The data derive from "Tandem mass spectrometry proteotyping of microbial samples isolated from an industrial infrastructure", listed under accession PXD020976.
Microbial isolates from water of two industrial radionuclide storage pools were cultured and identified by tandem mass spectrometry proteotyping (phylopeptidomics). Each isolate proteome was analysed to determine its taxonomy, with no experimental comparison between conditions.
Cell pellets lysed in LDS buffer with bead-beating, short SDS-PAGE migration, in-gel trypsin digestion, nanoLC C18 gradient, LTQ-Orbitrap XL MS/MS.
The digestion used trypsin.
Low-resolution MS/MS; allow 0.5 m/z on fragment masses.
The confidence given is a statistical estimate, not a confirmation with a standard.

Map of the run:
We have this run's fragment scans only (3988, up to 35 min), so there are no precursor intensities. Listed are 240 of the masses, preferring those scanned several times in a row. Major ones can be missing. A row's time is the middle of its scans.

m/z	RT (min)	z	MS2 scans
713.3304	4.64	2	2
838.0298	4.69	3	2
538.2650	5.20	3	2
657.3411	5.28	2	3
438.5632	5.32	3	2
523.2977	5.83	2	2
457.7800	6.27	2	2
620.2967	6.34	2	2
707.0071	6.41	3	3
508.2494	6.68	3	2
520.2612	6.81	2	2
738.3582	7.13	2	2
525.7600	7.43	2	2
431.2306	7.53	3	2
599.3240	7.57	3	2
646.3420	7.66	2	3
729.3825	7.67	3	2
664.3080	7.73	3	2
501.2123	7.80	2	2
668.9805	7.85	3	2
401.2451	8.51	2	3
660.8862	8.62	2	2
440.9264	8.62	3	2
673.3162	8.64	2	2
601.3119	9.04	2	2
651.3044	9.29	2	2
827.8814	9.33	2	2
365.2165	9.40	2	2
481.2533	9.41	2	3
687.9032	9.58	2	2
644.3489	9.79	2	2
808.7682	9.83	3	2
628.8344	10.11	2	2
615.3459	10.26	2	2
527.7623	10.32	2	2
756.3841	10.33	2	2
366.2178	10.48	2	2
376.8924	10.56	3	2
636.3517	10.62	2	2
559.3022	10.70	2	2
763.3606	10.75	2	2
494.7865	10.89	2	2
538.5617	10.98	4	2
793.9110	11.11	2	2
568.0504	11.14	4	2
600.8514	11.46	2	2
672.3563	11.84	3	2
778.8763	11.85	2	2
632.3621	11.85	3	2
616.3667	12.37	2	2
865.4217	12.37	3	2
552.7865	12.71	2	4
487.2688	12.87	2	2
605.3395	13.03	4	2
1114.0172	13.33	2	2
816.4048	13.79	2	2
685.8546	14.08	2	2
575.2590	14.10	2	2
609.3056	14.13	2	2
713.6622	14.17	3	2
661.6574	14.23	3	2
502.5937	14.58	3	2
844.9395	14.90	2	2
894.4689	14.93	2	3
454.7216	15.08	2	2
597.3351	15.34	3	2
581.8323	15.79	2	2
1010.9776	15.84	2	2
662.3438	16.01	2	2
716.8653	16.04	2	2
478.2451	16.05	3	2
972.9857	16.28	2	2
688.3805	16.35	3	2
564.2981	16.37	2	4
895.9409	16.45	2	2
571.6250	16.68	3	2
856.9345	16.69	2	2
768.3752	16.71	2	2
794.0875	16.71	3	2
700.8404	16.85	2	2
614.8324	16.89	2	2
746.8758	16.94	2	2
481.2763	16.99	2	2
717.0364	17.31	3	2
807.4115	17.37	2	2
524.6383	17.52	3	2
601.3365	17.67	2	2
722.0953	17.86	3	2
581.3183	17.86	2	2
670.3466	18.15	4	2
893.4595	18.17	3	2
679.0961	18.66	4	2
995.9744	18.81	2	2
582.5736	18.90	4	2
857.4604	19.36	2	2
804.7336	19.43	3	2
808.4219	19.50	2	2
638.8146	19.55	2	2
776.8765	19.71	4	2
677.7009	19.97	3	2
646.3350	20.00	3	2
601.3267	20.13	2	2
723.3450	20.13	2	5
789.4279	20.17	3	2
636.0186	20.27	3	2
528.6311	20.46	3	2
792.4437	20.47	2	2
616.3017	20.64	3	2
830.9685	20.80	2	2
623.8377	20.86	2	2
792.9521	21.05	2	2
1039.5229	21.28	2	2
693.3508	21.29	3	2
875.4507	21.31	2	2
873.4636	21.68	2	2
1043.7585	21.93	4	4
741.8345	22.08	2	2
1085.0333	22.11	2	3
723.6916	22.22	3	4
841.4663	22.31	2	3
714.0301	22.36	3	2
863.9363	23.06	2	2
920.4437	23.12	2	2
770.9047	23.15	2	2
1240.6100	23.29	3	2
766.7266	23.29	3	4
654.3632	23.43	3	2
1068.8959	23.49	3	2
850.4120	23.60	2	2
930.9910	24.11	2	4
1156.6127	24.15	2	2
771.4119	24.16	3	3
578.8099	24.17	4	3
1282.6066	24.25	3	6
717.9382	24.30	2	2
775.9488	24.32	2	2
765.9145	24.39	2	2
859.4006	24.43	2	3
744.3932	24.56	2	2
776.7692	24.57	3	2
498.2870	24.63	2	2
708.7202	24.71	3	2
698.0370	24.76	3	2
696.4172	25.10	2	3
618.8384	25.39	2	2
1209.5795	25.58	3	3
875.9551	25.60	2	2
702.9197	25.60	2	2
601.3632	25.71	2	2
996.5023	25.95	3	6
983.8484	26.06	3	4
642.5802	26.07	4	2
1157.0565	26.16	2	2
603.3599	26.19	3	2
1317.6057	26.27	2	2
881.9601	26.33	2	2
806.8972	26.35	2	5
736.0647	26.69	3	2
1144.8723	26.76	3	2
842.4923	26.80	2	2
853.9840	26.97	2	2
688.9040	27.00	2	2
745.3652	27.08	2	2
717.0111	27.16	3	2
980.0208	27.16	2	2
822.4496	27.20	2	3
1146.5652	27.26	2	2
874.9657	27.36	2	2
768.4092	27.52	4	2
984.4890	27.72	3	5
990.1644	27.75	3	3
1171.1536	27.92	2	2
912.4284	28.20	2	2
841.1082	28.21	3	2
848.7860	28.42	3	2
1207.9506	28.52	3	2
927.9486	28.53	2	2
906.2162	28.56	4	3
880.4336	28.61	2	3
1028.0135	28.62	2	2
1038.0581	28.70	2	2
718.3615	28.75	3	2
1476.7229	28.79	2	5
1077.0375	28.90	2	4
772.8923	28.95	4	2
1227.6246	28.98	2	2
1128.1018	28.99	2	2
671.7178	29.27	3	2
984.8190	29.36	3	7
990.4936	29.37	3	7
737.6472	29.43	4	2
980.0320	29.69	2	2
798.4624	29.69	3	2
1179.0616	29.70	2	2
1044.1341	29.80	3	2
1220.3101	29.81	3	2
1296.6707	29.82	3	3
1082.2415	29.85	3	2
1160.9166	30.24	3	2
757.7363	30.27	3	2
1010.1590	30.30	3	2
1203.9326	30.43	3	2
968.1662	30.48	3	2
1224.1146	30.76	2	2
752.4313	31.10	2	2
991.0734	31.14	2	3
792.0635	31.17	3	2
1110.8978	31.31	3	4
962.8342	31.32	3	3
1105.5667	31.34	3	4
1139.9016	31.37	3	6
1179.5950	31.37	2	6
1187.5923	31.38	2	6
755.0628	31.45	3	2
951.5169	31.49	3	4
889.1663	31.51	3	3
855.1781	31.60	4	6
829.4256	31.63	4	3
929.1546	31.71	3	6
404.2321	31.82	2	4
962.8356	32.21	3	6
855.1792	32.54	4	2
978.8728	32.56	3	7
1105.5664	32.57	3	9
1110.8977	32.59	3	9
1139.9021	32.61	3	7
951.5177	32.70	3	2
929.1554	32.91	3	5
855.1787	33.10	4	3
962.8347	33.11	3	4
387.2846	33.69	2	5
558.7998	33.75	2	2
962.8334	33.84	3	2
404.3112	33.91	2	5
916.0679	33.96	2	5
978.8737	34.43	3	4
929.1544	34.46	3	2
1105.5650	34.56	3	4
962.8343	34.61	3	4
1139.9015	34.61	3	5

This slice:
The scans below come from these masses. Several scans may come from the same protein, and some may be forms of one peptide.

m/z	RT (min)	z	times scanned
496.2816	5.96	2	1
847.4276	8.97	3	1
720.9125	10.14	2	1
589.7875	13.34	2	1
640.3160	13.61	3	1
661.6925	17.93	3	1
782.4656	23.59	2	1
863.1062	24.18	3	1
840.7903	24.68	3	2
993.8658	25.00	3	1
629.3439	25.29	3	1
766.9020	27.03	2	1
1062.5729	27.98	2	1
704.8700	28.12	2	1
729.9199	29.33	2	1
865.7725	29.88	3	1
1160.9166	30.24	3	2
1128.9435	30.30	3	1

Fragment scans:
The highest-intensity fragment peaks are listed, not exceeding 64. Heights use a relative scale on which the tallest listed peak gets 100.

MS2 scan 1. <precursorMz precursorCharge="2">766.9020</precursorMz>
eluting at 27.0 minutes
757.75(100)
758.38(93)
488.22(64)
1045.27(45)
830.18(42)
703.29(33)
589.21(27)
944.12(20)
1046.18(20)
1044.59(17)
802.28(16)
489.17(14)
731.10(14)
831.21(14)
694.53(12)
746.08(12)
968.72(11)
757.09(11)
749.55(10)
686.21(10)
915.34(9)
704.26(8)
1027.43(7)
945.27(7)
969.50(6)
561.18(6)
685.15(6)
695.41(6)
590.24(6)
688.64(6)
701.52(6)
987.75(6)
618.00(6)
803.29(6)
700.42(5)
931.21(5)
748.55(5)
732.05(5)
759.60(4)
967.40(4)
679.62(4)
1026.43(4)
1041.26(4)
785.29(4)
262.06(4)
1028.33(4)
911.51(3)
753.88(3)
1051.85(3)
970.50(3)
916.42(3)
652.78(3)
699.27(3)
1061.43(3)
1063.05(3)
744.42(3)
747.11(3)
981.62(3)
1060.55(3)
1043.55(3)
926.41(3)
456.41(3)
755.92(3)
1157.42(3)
Marked peaks:
y2 +SR	262.06
y4 +PE	488.22
y5 +T	589.21
y6 +N	703.29
y7 +V	802.28
y8 +L	915.34
y9 +E	1044.59
y10 +I	1157.42
y11(2+) +F	652.78
b6	731.10
b7 +V	830.18
b9 +NT	1045.27
y6-H2O	685.15
y6-NH3	686.21
y7-NH3	785.29
y9-H2O	1026.43
b8-H2O	926.41
precursor-H2O(2+)	757.75
y6+i	704.26
b6+i	732.05
y7+i	803.29
b7+i	831.21
b9+i	1046.18
First choice: DLFIELVNTPESR
Confidence in the match: 0.99

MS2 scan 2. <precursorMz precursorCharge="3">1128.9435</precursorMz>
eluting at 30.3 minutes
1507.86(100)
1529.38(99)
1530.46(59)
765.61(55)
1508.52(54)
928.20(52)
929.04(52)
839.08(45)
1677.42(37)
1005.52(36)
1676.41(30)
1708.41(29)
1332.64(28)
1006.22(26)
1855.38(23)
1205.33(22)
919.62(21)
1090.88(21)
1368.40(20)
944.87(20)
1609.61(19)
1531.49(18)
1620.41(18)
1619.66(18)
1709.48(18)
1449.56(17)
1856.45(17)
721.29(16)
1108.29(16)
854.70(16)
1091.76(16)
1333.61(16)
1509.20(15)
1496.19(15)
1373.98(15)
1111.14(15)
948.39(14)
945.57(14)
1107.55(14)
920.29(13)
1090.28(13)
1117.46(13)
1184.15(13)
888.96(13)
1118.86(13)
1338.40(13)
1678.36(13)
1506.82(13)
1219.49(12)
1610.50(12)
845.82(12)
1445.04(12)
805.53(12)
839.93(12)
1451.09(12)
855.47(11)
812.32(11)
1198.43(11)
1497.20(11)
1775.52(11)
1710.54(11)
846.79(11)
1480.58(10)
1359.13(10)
Marked peaks:
y6	721.29
y8 +NI	948.39
y11 +DAA	1205.33
y14 +PNI	1529.38
y15 +M(ox)	1676.41
y15(2+)	839.08
y16 +V	1775.52
y17(2+) +L	944.87
y28(2+)	1507.86
y28(3+)	1005.52
b12	1198.43
b16	1609.61
b16(2+)	805.53
b17(2+) +V	854.70
b18(2+) +M(ox)	928.20
b26(2+)	1332.64
b27(2+) +A	1368.40
b28(2+) +Y	1449.56
b29(2+) +N	1506.82
b31(2+) +LL	1619.66
b17-H2O(2+)	845.82
b27-H2O(2+)	1359.13
y10 or b21(2+)	1090.28
y14+i	1530.46
b16+i	1610.50
y15+i	1677.42
First choice: ASLVPDSTLKGEANLLVM(ox)PNIDAANIAYNLLK
Confidence in the match: 0.90

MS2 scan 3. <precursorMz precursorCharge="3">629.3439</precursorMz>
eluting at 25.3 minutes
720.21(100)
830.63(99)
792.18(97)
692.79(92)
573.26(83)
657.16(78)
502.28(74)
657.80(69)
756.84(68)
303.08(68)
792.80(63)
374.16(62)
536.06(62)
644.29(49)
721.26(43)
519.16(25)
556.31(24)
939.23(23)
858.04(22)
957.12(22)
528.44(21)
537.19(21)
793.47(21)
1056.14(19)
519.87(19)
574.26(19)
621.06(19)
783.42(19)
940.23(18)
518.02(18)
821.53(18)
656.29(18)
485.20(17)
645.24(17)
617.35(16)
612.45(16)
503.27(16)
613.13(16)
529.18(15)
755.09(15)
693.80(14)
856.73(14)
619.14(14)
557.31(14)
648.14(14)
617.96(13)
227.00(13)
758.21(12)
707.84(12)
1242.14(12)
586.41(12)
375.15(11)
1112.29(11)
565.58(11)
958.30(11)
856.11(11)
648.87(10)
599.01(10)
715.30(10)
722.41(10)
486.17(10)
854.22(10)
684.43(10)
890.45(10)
Marked peaks:
y2 +QR	303.08
y3 +A	374.16
y4 +Q	502.28
y7 +AAA	715.30
y11(2+)	565.58
y14(2+) +TAL	707.84
y16(2+) +NM	830.63
b2 +IL	227.00
b11(2+)	586.41
b14(2+) +AAA	692.79
b15(2+) +Q	756.84
b16(2+) +A	792.18
b17(2+) +Q	856.73
y4-NH3	485.20
y16-H2O(2+)	821.53
b10-H2O(2+)	519.87
b16-H2O(2+)	783.42
y5 or b5	573.26
y6 or b6	644.29
y13(2+) or b13(2+)	657.16
y3+i	375.15
y4+i	503.27
First choice: ILNMTALTVVDAAAQAQR
Confidence in the match: 0.99

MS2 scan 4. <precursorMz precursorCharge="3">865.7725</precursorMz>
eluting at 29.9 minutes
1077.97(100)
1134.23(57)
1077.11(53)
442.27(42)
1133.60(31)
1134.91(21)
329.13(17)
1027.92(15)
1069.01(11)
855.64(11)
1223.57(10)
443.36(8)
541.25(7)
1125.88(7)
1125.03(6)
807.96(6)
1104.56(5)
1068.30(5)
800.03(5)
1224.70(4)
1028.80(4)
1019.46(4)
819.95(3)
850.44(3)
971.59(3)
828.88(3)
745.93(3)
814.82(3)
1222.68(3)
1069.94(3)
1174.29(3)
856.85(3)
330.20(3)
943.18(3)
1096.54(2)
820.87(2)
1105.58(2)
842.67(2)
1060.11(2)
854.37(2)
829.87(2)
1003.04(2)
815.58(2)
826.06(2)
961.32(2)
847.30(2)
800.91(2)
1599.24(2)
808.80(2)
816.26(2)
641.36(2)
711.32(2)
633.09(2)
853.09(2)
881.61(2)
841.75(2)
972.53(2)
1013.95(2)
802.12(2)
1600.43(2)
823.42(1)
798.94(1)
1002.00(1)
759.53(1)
Marked peaks:
y3 +PGR	329.13
y4 +L	442.27
y5 +V	541.25
b17(2+)	943.18
b18(2+) +G	971.59
b19(2+) +L	1027.92
b20(2+) +V	1077.97
b21(2+) +L	1134.23
b21-H2O(2+)	1125.03
b20-H2O(2+) or b20-NH3(2+)	1069.01
y4+i	443.36
First choice: YIDQILGGTNC(cam)VYAAMNGLVLPGR
Confidence in the match: 0.90

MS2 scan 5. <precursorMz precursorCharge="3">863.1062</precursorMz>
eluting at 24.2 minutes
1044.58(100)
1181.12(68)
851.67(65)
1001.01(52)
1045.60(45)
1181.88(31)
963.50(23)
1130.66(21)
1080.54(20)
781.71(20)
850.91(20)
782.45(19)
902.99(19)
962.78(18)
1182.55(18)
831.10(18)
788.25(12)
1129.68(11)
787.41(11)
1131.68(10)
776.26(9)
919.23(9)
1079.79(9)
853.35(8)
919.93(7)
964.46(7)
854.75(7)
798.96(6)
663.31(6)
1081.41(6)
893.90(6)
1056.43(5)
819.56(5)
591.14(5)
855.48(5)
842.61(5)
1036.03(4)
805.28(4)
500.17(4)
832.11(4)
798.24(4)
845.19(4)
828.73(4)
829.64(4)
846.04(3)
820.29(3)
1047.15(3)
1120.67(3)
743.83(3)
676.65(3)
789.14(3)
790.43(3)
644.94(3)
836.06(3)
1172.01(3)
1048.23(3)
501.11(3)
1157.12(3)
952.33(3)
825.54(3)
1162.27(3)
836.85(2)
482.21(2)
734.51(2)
Marked peaks:
y16(2+)	919.23
y17(2+) +S	962.78
y18(2+) +Y	1044.58
y19(2+) +A	1079.79
y20(2+) +T	1130.66
y21(2+) +T	1181.12
b5	500.17
b6 +Y	663.31
b21-H2O(2+)	1129.68
First choice: ILTTAYSEIEDTVEAVNQGQIHR
Confidence in the match: 0.90

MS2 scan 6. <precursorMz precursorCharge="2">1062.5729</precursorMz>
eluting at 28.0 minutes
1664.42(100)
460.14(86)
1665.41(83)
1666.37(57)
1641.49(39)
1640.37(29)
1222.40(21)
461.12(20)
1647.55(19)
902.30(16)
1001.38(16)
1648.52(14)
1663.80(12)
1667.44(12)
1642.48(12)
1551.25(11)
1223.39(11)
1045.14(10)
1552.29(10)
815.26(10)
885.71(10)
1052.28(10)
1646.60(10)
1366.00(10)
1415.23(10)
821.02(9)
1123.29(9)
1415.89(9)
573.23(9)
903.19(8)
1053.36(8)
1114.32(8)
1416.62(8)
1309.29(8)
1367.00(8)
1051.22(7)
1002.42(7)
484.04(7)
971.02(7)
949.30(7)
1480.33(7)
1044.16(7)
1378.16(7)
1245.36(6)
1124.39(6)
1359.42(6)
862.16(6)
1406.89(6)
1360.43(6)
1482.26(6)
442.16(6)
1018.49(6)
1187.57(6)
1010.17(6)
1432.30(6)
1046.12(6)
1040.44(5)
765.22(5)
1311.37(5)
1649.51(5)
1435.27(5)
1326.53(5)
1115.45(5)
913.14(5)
Marked peaks:
y4	460.14
y5 +I	573.23
y8 +GNA	815.26
y9 +S	902.30
y10 +V	1001.38
y11 +I	1114.32
y12 +M	1245.36
y13 +N	1359.42
y16(2+) +PAL	821.02
y17(2+) +E	885.71
b5	484.04
b8 +PAL	765.22
b11 +NMI	1123.29
b12 +V	1222.40
b17	1664.42
y4-H2O	442.16
b9-NH3	862.16
b17-H2O	1646.60
y4+i	461.12
y9+i	903.19
y10+i	1002.42
y11+i	1115.45
b11+i	1124.39
b12+i	1223.39
y13+i	1360.43
b17+i	1665.41
First choice: AIGLEPALNMIVSGNAIPSEK
Confidence in the match: 0.99

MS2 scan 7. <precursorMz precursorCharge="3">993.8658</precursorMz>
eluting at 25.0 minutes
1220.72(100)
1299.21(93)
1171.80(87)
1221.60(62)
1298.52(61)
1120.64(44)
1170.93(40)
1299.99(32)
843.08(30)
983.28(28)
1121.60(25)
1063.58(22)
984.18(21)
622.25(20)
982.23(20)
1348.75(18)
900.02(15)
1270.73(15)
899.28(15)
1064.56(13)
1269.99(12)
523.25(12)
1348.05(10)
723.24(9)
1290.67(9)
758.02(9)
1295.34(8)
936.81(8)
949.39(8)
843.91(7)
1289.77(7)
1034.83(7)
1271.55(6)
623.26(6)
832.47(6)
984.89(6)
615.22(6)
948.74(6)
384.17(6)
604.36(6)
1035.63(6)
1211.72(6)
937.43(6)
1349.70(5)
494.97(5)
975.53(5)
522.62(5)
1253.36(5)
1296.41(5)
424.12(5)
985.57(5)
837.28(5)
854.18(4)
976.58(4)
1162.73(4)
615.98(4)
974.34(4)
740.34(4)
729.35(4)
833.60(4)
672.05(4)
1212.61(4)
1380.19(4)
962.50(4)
Marked peaks:
y13(2+)	672.05
y14(2+) +D	729.35
y15(2+) +G	758.02
y17(2+) +GL	843.08
y22(2+)	1063.58
y23(2+) +N	1120.64
y24(2+) +T	1170.93
y25(2+) +V	1220.72
y26(2+) +V	1269.99
y27(2+) +G	1298.52
y28(2+) +V	1348.05
y29(3+) +L	936.81
b4	384.17
b8	740.34
b5-NH3	424.12
b6-NH3	523.25
b7-NH3	622.25
y28(3+) or y18(2+)	899.28
b7-NH3+i	623.26
First choice: GNLVGVVTNGTAVLGLGDIGPEASKPVMEGK
Confidence in the match: 0.99

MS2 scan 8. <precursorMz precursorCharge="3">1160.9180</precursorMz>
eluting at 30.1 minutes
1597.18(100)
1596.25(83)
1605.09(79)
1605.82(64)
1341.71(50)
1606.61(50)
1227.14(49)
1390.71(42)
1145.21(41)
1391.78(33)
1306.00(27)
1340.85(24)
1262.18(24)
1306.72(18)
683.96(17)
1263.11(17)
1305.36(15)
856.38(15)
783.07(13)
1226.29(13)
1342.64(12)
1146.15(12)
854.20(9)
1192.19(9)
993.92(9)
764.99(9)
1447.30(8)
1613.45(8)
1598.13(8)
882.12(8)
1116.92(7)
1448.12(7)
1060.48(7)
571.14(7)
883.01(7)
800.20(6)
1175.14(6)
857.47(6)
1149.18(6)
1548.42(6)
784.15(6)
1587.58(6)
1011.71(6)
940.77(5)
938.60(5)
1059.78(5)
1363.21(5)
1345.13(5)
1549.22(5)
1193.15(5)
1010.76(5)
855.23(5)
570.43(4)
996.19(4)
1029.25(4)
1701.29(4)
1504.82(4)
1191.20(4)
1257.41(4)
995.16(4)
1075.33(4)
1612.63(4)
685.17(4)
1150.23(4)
Marked peaks:
y7	856.38
y13(2+)	764.99
y15(2+) +SF	882.12
y16(2+) +L	938.60
y17(2+) +D	996.19
y20(2+) +GIQ	1145.21
y21(2+) +Y	1226.29
y22(2+) +A	1262.18
y23(2+) +S	1306.00
y24(2+) +A	1340.85
y25(2+) +V	1390.71
y26(2+) +I	1447.30
y27(2+) +D	1504.82
y28(2+) +S	1548.42
y29(3+) +Q	1075.33
b7	800.20
b10 +ASA	1029.25
b29(2+)	1605.09
b5-NH3	571.14
b8-NH3	854.20
b15-H2O	1587.58
b29-H2O(2+)	1596.25
b8-NH3+i	855.23
y7+i	857.47
First choice: QEQSDIVASAYGIQDLSFGPEYLIPKPFDPR
Confidence in the match: 0.99

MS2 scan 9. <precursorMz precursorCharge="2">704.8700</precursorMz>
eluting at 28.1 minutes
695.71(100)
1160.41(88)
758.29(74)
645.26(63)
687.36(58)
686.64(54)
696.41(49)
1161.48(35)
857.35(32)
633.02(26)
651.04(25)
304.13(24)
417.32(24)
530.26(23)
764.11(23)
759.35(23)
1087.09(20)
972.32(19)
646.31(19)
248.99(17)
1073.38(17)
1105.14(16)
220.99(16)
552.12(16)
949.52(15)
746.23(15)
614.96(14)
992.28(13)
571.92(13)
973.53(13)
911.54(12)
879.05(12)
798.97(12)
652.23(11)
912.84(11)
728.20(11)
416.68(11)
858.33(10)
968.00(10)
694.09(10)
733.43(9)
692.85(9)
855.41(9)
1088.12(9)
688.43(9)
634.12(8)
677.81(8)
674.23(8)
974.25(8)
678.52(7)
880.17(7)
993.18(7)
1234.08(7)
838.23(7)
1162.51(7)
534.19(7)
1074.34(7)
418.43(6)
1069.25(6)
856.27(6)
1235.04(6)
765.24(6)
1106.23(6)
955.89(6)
Marked peaks:
y2 +ER	304.13
y3 +I	417.32
y4 +L	530.26
y5 +D	645.26
y6 +L	758.29
y7 +V	857.35
y8 +D	972.32
y9 +T	1073.38
y10 +S	1160.41
b2 +TF	248.99
b5 +STD	552.12
b6 +V	651.04
b7 +L	764.11
b9 +DL	992.28
b5-H2O	534.19
b6-H2O	633.02
b7-H2O	746.23
b9-H2O	974.25
a2	220.99
precursor-H2O(2+)	695.71
y3+i	418.43
b6-H2O+i	634.12
y5+i	646.31
b6+i	652.23
y6+i	759.35
b7+i	765.24
y7+i	858.33
b9+i	993.18
y9+i	1074.34
y10+i	1161.48
First choice: TFSTDVLDLIER
Confidence in the match: 0.99

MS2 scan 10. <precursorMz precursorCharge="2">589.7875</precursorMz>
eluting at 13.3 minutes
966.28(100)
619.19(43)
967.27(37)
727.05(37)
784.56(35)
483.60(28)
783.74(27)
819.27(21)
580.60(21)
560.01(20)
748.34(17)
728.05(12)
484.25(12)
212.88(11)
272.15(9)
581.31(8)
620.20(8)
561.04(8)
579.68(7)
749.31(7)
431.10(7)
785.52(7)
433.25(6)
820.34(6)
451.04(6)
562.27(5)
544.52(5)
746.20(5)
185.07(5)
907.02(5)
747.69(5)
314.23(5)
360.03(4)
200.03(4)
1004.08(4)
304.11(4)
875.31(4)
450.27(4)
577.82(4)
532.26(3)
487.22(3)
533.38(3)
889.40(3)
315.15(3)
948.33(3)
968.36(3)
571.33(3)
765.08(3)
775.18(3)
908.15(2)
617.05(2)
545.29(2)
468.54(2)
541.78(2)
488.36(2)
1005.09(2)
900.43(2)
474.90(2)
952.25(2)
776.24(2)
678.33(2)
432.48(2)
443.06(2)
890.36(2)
Marked peaks:
y2 +ER	304.11
y3 +E	433.25
y5 +GE	619.19
y6 +E	748.34
y7 +A	819.27
y8 +F	966.28
y8(2+)	483.60
b2 +IV	212.88
b3 +F	360.03
b4 +A	431.10
b5 +E	560.01
b7 +GE	746.20
b8 +E	875.31
y8-H2O	948.33
a2	185.07
a5	532.26
precursor-H2O(2+)	580.60
b5+i	561.04
y5+i	620.20
y6+i	749.31
y7+i	820.34
y8+i	967.27
First choice: IVFAEGEEER
Confidence in the match: 0.99

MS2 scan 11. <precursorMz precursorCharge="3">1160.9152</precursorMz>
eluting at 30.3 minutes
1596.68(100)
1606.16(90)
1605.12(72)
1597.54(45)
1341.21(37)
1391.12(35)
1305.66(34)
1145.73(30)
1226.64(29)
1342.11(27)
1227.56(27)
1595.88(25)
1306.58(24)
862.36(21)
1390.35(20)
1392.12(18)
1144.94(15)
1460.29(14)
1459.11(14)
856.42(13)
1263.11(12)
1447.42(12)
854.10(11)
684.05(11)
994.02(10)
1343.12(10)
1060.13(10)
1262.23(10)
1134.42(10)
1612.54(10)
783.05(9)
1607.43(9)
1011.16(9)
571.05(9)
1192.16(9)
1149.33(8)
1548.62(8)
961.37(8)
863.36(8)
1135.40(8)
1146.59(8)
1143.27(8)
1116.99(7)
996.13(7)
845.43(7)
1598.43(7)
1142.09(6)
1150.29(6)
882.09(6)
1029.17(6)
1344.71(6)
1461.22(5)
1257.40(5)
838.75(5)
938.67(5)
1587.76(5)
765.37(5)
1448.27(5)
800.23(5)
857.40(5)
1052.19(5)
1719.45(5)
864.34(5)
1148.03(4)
Same precursor as scan 8 and at about the same time. The peaks in common include scan 8's y20(2+), y21(2+), y22(2+), y23(2+), y24(2+), y25(2+), y26(2+) and y28(2+).
Marked peaks:
y7	856.42
y15(2+)	882.09
y16(2+) +L	938.67
y17(2+) +D	996.13
y18(2+) +Q	1060.13
y20(2+) +GI	1144.94
y21(2+) +Y	1226.64
y22(2+) +A	1262.23
y23(2+) +S	1305.66
y24(2+) +A	1341.21
y25(2+) +V	1391.12
y26(2+) +I	1447.42
y28(2+) +SD	1548.62
y29(2+) +Q	1612.54
b7	800.23
b29(2+)	1605.12
b5-NH3	571.05
b13-H2O	1344.71
b15-H2O	1587.76
b29-H2O(2+) or b29-NH3(2+)	1596.68
y7+i	857.40
First choice: QEQSDIVASAYGIQDLSFGPEYLIPKPFDPR
Confidence in the match: 0.99

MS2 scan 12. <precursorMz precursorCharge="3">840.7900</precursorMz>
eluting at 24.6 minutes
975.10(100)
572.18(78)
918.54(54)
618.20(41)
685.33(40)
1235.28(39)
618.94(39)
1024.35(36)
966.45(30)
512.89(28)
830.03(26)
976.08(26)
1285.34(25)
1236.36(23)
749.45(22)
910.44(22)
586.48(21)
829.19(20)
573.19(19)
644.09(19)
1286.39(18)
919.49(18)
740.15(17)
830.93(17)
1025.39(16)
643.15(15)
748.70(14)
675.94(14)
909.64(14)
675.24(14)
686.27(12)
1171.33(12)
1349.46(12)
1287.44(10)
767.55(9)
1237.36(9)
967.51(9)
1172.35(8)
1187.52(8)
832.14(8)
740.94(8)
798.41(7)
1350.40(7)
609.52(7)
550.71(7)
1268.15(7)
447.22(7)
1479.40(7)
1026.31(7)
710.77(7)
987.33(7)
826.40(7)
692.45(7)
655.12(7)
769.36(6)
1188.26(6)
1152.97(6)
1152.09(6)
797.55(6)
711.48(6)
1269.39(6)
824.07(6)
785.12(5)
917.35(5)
Marked peaks:
y5	572.18
y6 +L	685.33
y7 +I	798.41
y9 +PE	1024.35
y9(2+)	512.89
y11 +PN	1235.28
y11(2+)	618.20
y12 +N	1349.46
y12(2+)	675.24
y13(2+) +A	710.77
b7	769.36
b9 +FA	987.33
b10(2+) +L	550.71
b11 +A	1171.33
b11(2+)	586.48
b12 +N	1285.34
b12(2+)	643.15
b14(2+) +PN	748.70
b17(2+) +PEI	918.54
b18(2+) +L	975.10
b21(2+) +PEQ	1152.09
b22(2+) +A	1187.52
y14(2+) or y21-H2O(3+)	767.55
b18-NH3(2+) or b18-H2O(2+)	966.45
y5+i	573.19
y6+i	686.27
y9+i	1025.39
b11+i	1172.35
y11+i	1236.36
b12+i	1286.39
y12+i	1350.40
First choice: MADKPIIFALANPNPEILPEQAK
Confidence in the match: 0.99

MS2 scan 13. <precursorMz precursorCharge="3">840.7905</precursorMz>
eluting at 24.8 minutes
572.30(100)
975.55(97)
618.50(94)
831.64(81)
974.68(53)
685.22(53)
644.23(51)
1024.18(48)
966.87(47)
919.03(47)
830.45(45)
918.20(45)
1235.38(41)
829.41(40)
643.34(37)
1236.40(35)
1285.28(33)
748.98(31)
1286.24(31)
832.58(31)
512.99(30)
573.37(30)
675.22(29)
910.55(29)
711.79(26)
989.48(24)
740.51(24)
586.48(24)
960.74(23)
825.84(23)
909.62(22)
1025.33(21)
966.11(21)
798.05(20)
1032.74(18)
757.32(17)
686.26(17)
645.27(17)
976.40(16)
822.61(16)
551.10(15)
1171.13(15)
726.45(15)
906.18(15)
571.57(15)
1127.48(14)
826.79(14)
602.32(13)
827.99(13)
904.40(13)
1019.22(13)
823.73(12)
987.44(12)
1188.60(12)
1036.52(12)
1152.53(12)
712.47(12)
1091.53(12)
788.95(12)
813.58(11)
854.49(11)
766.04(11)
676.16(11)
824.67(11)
Same precursor as scan 12 and at about the same time. The peaks in common include that scan's b18(2+), y5, y6, y7, y9, y11, y11(2+) and y12(2+).
Marked peaks:
y5	572.30
y6 +L	685.22
y7 +I	798.05
y9 +PE	1024.18
y11 +PN	1235.38
y11(2+)	618.50
y12(2+) +N	675.22
y18(2+)	989.48
b9	987.44
b11(2+) +LA	586.48
b12 +N	1285.28
b12(2+)	643.34
b14(2+) +PN	748.98
b17(2+) +PEI	918.20
b18(2+) +L	974.68
y5+i	573.37
y6+i	686.26
y9+i	1025.33
y11+i	1236.40
b12+i	1286.24
First choice: MADKPIIFALANPNPEILPEQAK
Confidence in the match: 0.90

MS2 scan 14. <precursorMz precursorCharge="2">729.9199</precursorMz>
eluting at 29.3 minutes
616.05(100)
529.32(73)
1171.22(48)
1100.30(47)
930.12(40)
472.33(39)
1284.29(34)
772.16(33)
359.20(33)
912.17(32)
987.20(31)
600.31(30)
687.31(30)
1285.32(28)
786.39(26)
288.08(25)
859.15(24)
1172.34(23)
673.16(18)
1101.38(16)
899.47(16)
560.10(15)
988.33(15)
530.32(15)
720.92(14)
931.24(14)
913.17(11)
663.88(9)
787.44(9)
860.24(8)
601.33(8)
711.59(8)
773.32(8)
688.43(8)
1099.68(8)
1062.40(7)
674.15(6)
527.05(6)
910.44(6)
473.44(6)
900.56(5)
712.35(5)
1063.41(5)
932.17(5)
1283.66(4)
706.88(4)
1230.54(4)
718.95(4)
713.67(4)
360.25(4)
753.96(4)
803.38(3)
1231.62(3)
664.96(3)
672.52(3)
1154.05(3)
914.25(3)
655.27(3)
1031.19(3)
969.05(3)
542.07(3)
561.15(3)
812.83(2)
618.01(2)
Marked peaks:
y2 +LR	288.08
y3 +A	359.20
y4 +L	472.33
y5 +G	529.32
y6 +A	600.31
y7 +S	687.31
y8 +V	786.39
y9 +I	899.47
y10 +Y	1062.40
y12 +PA	1230.54
y12(2+)	616.05
b5	560.10
b6 +I	673.16
b7 +V	772.16
b8 +S	859.15
b9 +A	930.12
b10 +G	987.20
b11 +L	1100.30
b5-H2O	542.07
b6-H2O	655.27
precursor-H2O(2+)	720.92
y3+i	360.25
y4+i	473.44
y5+i	530.32
b5+i	561.15
y6+i	601.33
b6+i	674.15
y7+i	688.43
b7+i	773.32
y8+i	787.44
b8+i	860.24
y9+i	900.56
b9+i	931.24
b10+i	988.33
y10+i	1063.41
b11+i	1101.38
y12+i	1231.62
First choice: DLPAYIVSAGLALR
Confidence in the match: 0.99

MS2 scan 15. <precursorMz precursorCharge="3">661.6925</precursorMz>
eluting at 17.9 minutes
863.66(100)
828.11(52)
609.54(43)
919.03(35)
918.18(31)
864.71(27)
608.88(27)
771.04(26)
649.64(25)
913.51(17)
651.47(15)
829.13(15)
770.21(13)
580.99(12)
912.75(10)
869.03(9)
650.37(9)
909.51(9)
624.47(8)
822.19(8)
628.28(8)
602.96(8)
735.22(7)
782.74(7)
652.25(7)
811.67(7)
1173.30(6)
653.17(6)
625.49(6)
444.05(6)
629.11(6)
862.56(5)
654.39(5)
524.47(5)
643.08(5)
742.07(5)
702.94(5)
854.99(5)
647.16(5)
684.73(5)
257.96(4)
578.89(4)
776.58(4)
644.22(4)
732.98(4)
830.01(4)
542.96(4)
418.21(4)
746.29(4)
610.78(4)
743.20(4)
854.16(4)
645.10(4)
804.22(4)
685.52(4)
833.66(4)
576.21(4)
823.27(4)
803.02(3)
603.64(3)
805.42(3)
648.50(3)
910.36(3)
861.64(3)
Marked peaks:
y11(2+)	578.89
y12(2+) +V	628.28
y14(2+) +NL	742.07
y15(2+) +G	770.21
y16(2+) +D	828.11
y17(2+) +A	863.66
First choice: SAVADGNLVNIDAVGNAVKR
Confidence in the match: 0.98

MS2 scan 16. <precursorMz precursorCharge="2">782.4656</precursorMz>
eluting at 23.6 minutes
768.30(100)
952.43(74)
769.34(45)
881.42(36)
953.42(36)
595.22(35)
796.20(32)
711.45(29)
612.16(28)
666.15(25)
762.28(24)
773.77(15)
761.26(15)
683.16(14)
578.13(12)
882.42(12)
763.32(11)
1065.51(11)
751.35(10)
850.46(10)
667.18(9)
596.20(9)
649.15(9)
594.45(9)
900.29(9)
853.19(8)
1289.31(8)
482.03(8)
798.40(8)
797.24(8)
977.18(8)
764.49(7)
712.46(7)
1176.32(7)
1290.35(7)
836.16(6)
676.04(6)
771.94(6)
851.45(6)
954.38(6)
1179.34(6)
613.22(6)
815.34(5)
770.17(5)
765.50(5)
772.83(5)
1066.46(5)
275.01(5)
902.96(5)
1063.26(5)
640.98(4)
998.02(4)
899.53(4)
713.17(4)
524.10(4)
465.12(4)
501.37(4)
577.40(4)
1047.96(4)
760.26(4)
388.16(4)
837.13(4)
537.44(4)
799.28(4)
Marked peaks:
y3 +GAK	275.01
y4 +L	388.16
y8	768.30
y9 +I	881.42
y10 +A	952.43
y11 +I	1065.51
b7	612.16
b8 +A	683.16
b9 +I	796.20
b10 +G	853.19
y8-NH3	751.35
b6-NH3	482.03
b7-NH3	595.22
b8-NH3	666.15
b10-NH3	836.16
y7 or y15(2+)	711.45
b7+i	613.22
b8-NH3+i	667.18
y8+i	769.34
b9+i	797.24
b10-NH3+i	837.13
y9+i	882.42
y10+i	953.42
y11+i	1066.46
First choice: AAAGNNIAIGPILLGAK
Confidence in the match: 0.99

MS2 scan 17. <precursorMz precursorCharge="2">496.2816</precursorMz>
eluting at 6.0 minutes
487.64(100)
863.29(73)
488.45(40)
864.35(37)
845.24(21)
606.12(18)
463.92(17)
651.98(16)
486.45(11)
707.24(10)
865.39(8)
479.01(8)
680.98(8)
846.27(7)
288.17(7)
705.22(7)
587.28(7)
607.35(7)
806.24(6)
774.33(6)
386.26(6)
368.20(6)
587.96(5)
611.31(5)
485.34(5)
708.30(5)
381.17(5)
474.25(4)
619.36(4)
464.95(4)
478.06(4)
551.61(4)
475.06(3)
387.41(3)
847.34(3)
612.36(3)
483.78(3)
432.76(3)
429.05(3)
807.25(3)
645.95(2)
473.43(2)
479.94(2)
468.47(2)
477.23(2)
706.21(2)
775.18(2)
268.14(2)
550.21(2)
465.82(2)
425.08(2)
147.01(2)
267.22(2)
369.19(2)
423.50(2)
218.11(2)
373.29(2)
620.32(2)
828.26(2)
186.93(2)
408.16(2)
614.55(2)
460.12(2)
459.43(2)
Marked peaks:
y3 +YAK	381.17
y5 +PQ	606.12
y6 +T	707.24
y7 +V	806.24
y8 +G	863.29
b4	386.26
b6 +PQ	611.31
b7 +Y	774.33
b8 +A	845.24
b4-H2O	368.20
y6+i	708.30
b7+i	775.18
y7+i	807.25
y8+i	864.35
First choice: KGVTPQYAK
Confidence in the match: 0.99

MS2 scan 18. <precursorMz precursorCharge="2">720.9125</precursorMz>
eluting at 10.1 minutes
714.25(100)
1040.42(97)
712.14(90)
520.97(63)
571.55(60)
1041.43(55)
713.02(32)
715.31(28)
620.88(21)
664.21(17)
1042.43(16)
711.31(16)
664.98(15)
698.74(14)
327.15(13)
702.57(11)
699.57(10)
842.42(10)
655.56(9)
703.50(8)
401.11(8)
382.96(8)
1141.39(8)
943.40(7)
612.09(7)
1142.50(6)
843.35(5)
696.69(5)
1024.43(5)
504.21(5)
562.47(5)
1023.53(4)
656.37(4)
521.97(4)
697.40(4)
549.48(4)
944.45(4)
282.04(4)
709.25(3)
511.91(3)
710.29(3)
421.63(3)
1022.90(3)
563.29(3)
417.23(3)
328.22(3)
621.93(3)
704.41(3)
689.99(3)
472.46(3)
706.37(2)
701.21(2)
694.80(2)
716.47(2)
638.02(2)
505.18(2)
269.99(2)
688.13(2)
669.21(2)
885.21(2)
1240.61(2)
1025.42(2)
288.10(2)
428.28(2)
Marked peaks:
y3 +NQR	417.23
y4 +S	504.21
y6 +PL	714.25
y7 +K	842.42
y7(2+)	421.63
y8 +T	943.40
y9 +P	1040.42
y9(2+)	520.97
y10(2+) +T	571.55
y11 +V	1240.61
y11(2+)	620.88
y12(2+) +S	664.21
b4	401.11
b10	1024.43
y9-NH3	1023.53
b3-H2O	282.04
b7-H2O	709.25
precursor-H2O(2+)	712.14
y6+i	715.31
y7+i	843.35
y8+i	944.45
b10+i	1025.42
y9+i	1041.43
First choice: ISVTPTKPLSNQR
Confidence in the match: 0.99

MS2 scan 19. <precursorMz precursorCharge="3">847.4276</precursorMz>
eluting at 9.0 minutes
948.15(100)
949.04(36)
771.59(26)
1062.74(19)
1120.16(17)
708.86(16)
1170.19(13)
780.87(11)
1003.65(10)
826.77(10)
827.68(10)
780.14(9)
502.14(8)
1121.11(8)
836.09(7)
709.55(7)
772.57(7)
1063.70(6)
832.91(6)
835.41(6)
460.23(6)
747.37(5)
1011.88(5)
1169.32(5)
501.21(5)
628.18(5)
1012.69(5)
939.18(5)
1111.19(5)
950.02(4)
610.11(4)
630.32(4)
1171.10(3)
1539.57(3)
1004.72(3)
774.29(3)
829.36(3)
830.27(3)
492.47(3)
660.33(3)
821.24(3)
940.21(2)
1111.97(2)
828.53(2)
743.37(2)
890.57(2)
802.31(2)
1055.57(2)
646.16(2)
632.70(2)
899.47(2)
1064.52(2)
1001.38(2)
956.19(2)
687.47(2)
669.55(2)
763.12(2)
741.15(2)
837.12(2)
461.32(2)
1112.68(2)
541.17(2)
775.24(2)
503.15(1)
Marked peaks:
y4	502.14
y5 +K	630.32
y13(2+)	771.59
y16(2+) +PQQ	948.15
y18(2+) +TQ	1062.74
y18(3+)	708.86
y19(2+) +D	1120.16
y20(3+) +V	780.14
b6	646.16
b14	1539.57
b19(2+)	1055.57
y4+i	503.15
First choice: TTVDTQPQQPARTDEELKAQQR
Confidence in the match: 0.99

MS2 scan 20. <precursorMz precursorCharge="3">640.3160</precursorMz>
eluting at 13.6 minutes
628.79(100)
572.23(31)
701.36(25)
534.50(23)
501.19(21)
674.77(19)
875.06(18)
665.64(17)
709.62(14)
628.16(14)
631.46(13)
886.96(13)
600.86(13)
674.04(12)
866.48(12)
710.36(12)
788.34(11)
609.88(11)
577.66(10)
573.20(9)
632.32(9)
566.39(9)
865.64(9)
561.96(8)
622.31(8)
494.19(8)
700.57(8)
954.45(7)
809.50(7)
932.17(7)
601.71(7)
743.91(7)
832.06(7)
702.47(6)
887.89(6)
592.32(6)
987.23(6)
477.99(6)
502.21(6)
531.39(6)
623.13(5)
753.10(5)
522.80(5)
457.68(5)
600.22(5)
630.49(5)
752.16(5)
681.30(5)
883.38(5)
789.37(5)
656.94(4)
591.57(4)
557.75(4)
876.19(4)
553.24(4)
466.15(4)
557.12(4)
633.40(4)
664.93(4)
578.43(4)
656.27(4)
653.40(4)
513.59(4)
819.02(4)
Marked peaks:
y5	501.19
y6 +A	572.23
y7 +E	701.36
y8 +S	788.34
y17(2+)	875.06
b9(2+)	494.19
b11(2+) +GS	566.39
b12(2+) +S	609.88
b13(2+) +E	674.77
b18(2+)	886.96
b12-H2O(2+)	600.86
b14(2+) or y14(2+)	709.62
y6+i	573.20
y7+i	702.47
y8+i	789.37
First choice: VALMSHSNFGSSEAPSAVK
Confidence in the match: 0.99

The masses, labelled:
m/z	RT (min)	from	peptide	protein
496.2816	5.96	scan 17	KGVTPQYAK	NADP-dependent malic enzyme (A0A2P4REH7)
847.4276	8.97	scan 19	TTVDTQPQQPARTDEELKAQQR	NADP-dependent malic enzyme (A0A2P4REH7)
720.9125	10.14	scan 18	ISVTPTKPLSNQR	NADP-dependent malic enzyme (A0A2P4REH7)
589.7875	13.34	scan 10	IVFAEGEEER	NADP-dependent malic enzyme (A0A2P4REH7)
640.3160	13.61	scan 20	VALMSHSNFGSSEAPSAVK	NADP-dependent malic enzyme (A0A2P4REH7)
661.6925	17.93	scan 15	SAVADGNLVNIDAVGNAVKR	SHS2 domain-containing protein (A0ABM9IP60)
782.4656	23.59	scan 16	AAAGNNIAIGPILLGAK	NADP-dependent malic enzyme (A0A2P4REH7)
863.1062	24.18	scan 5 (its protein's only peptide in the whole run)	ILTTAYSEIEDTVEAVNQGQIHR	Response regulator (A0A2P4RE92) (rests on one peptide)
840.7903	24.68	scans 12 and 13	MADKPIIFALANPNPEILPEQAK	NADP-dependent malic enzyme (A0A2P4REH7)
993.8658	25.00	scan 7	GNLVGVVTNGTAVLGLGDIGPEASKPVMEGK	NADP-dependent malic enzyme (A0A2P4REH7)
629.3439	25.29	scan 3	ILNMTALTVVDAAAQAQR	NADP-dependent malic enzyme (A0A2P4REH7)
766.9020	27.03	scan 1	DLFIELVNTPESR	3-hydroxyacyl-CoA dehydrogenase (A0A7X2LDD6)
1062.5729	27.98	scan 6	AIGLEPALNMIVSGNAIPSEK	3-hydroxyacyl-CoA dehydrogenase (A0A7X2LDD6)
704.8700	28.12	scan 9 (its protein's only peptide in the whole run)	TFSTDVLDLIER	Amidohydrolase (A0A2P4RES2) (rests on one peptide)
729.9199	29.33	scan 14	DLPAYIVSAGLALR	SHS2 domain-containing protein (A0ABM9IP60)
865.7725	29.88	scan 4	YIDQILGGTNC(cam)VYAAMNGLVLPGR	NADP-dependent malic enzyme (A0A2P4REH7)
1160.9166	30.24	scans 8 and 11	QEQSDIVASAYGIQDLSFGPEYLIPKPFDPR	NADP-dependent malic enzyme (A0A2P4REH7)
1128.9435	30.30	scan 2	ASLVPDSTLKGEANLLVM(ox)PNIDAANIAYNLLK	NADP-dependent malic enzyme (A0A2P4REH7)

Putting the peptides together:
- Scans 1 and 6: 2 peptides of 3-hydroxyacyl-CoA dehydrogenase (GJQ57_21320, A0A7X2LDD6, Ralstonia pickettii). These scans cover residues 143-163 and 253-265 of its 693 residues.
- Scans 2, 3, 4, 7, 8, 10, 11, 12, 13, 16, 17, 18, 19 and 20: 12 peptides of NADP-dependent malic enzyme (maeB_1, A0A2P4REH7, Ralstonia pickettii). These scans cover residues 2-23, 42-54, 85-115, 297-319, 377-407, 468-477, 544-552, 589-612, 650-668, 701-749 and 764-781 of its 781 residues.
- Scans 14 and 15: 2 peptides of SHS2 domain-containing protein (R38712_02829, A0ABM9IP60, Ralstonia pickettii). These scans cover residues 51-70 and 345-358 of its 361 residues.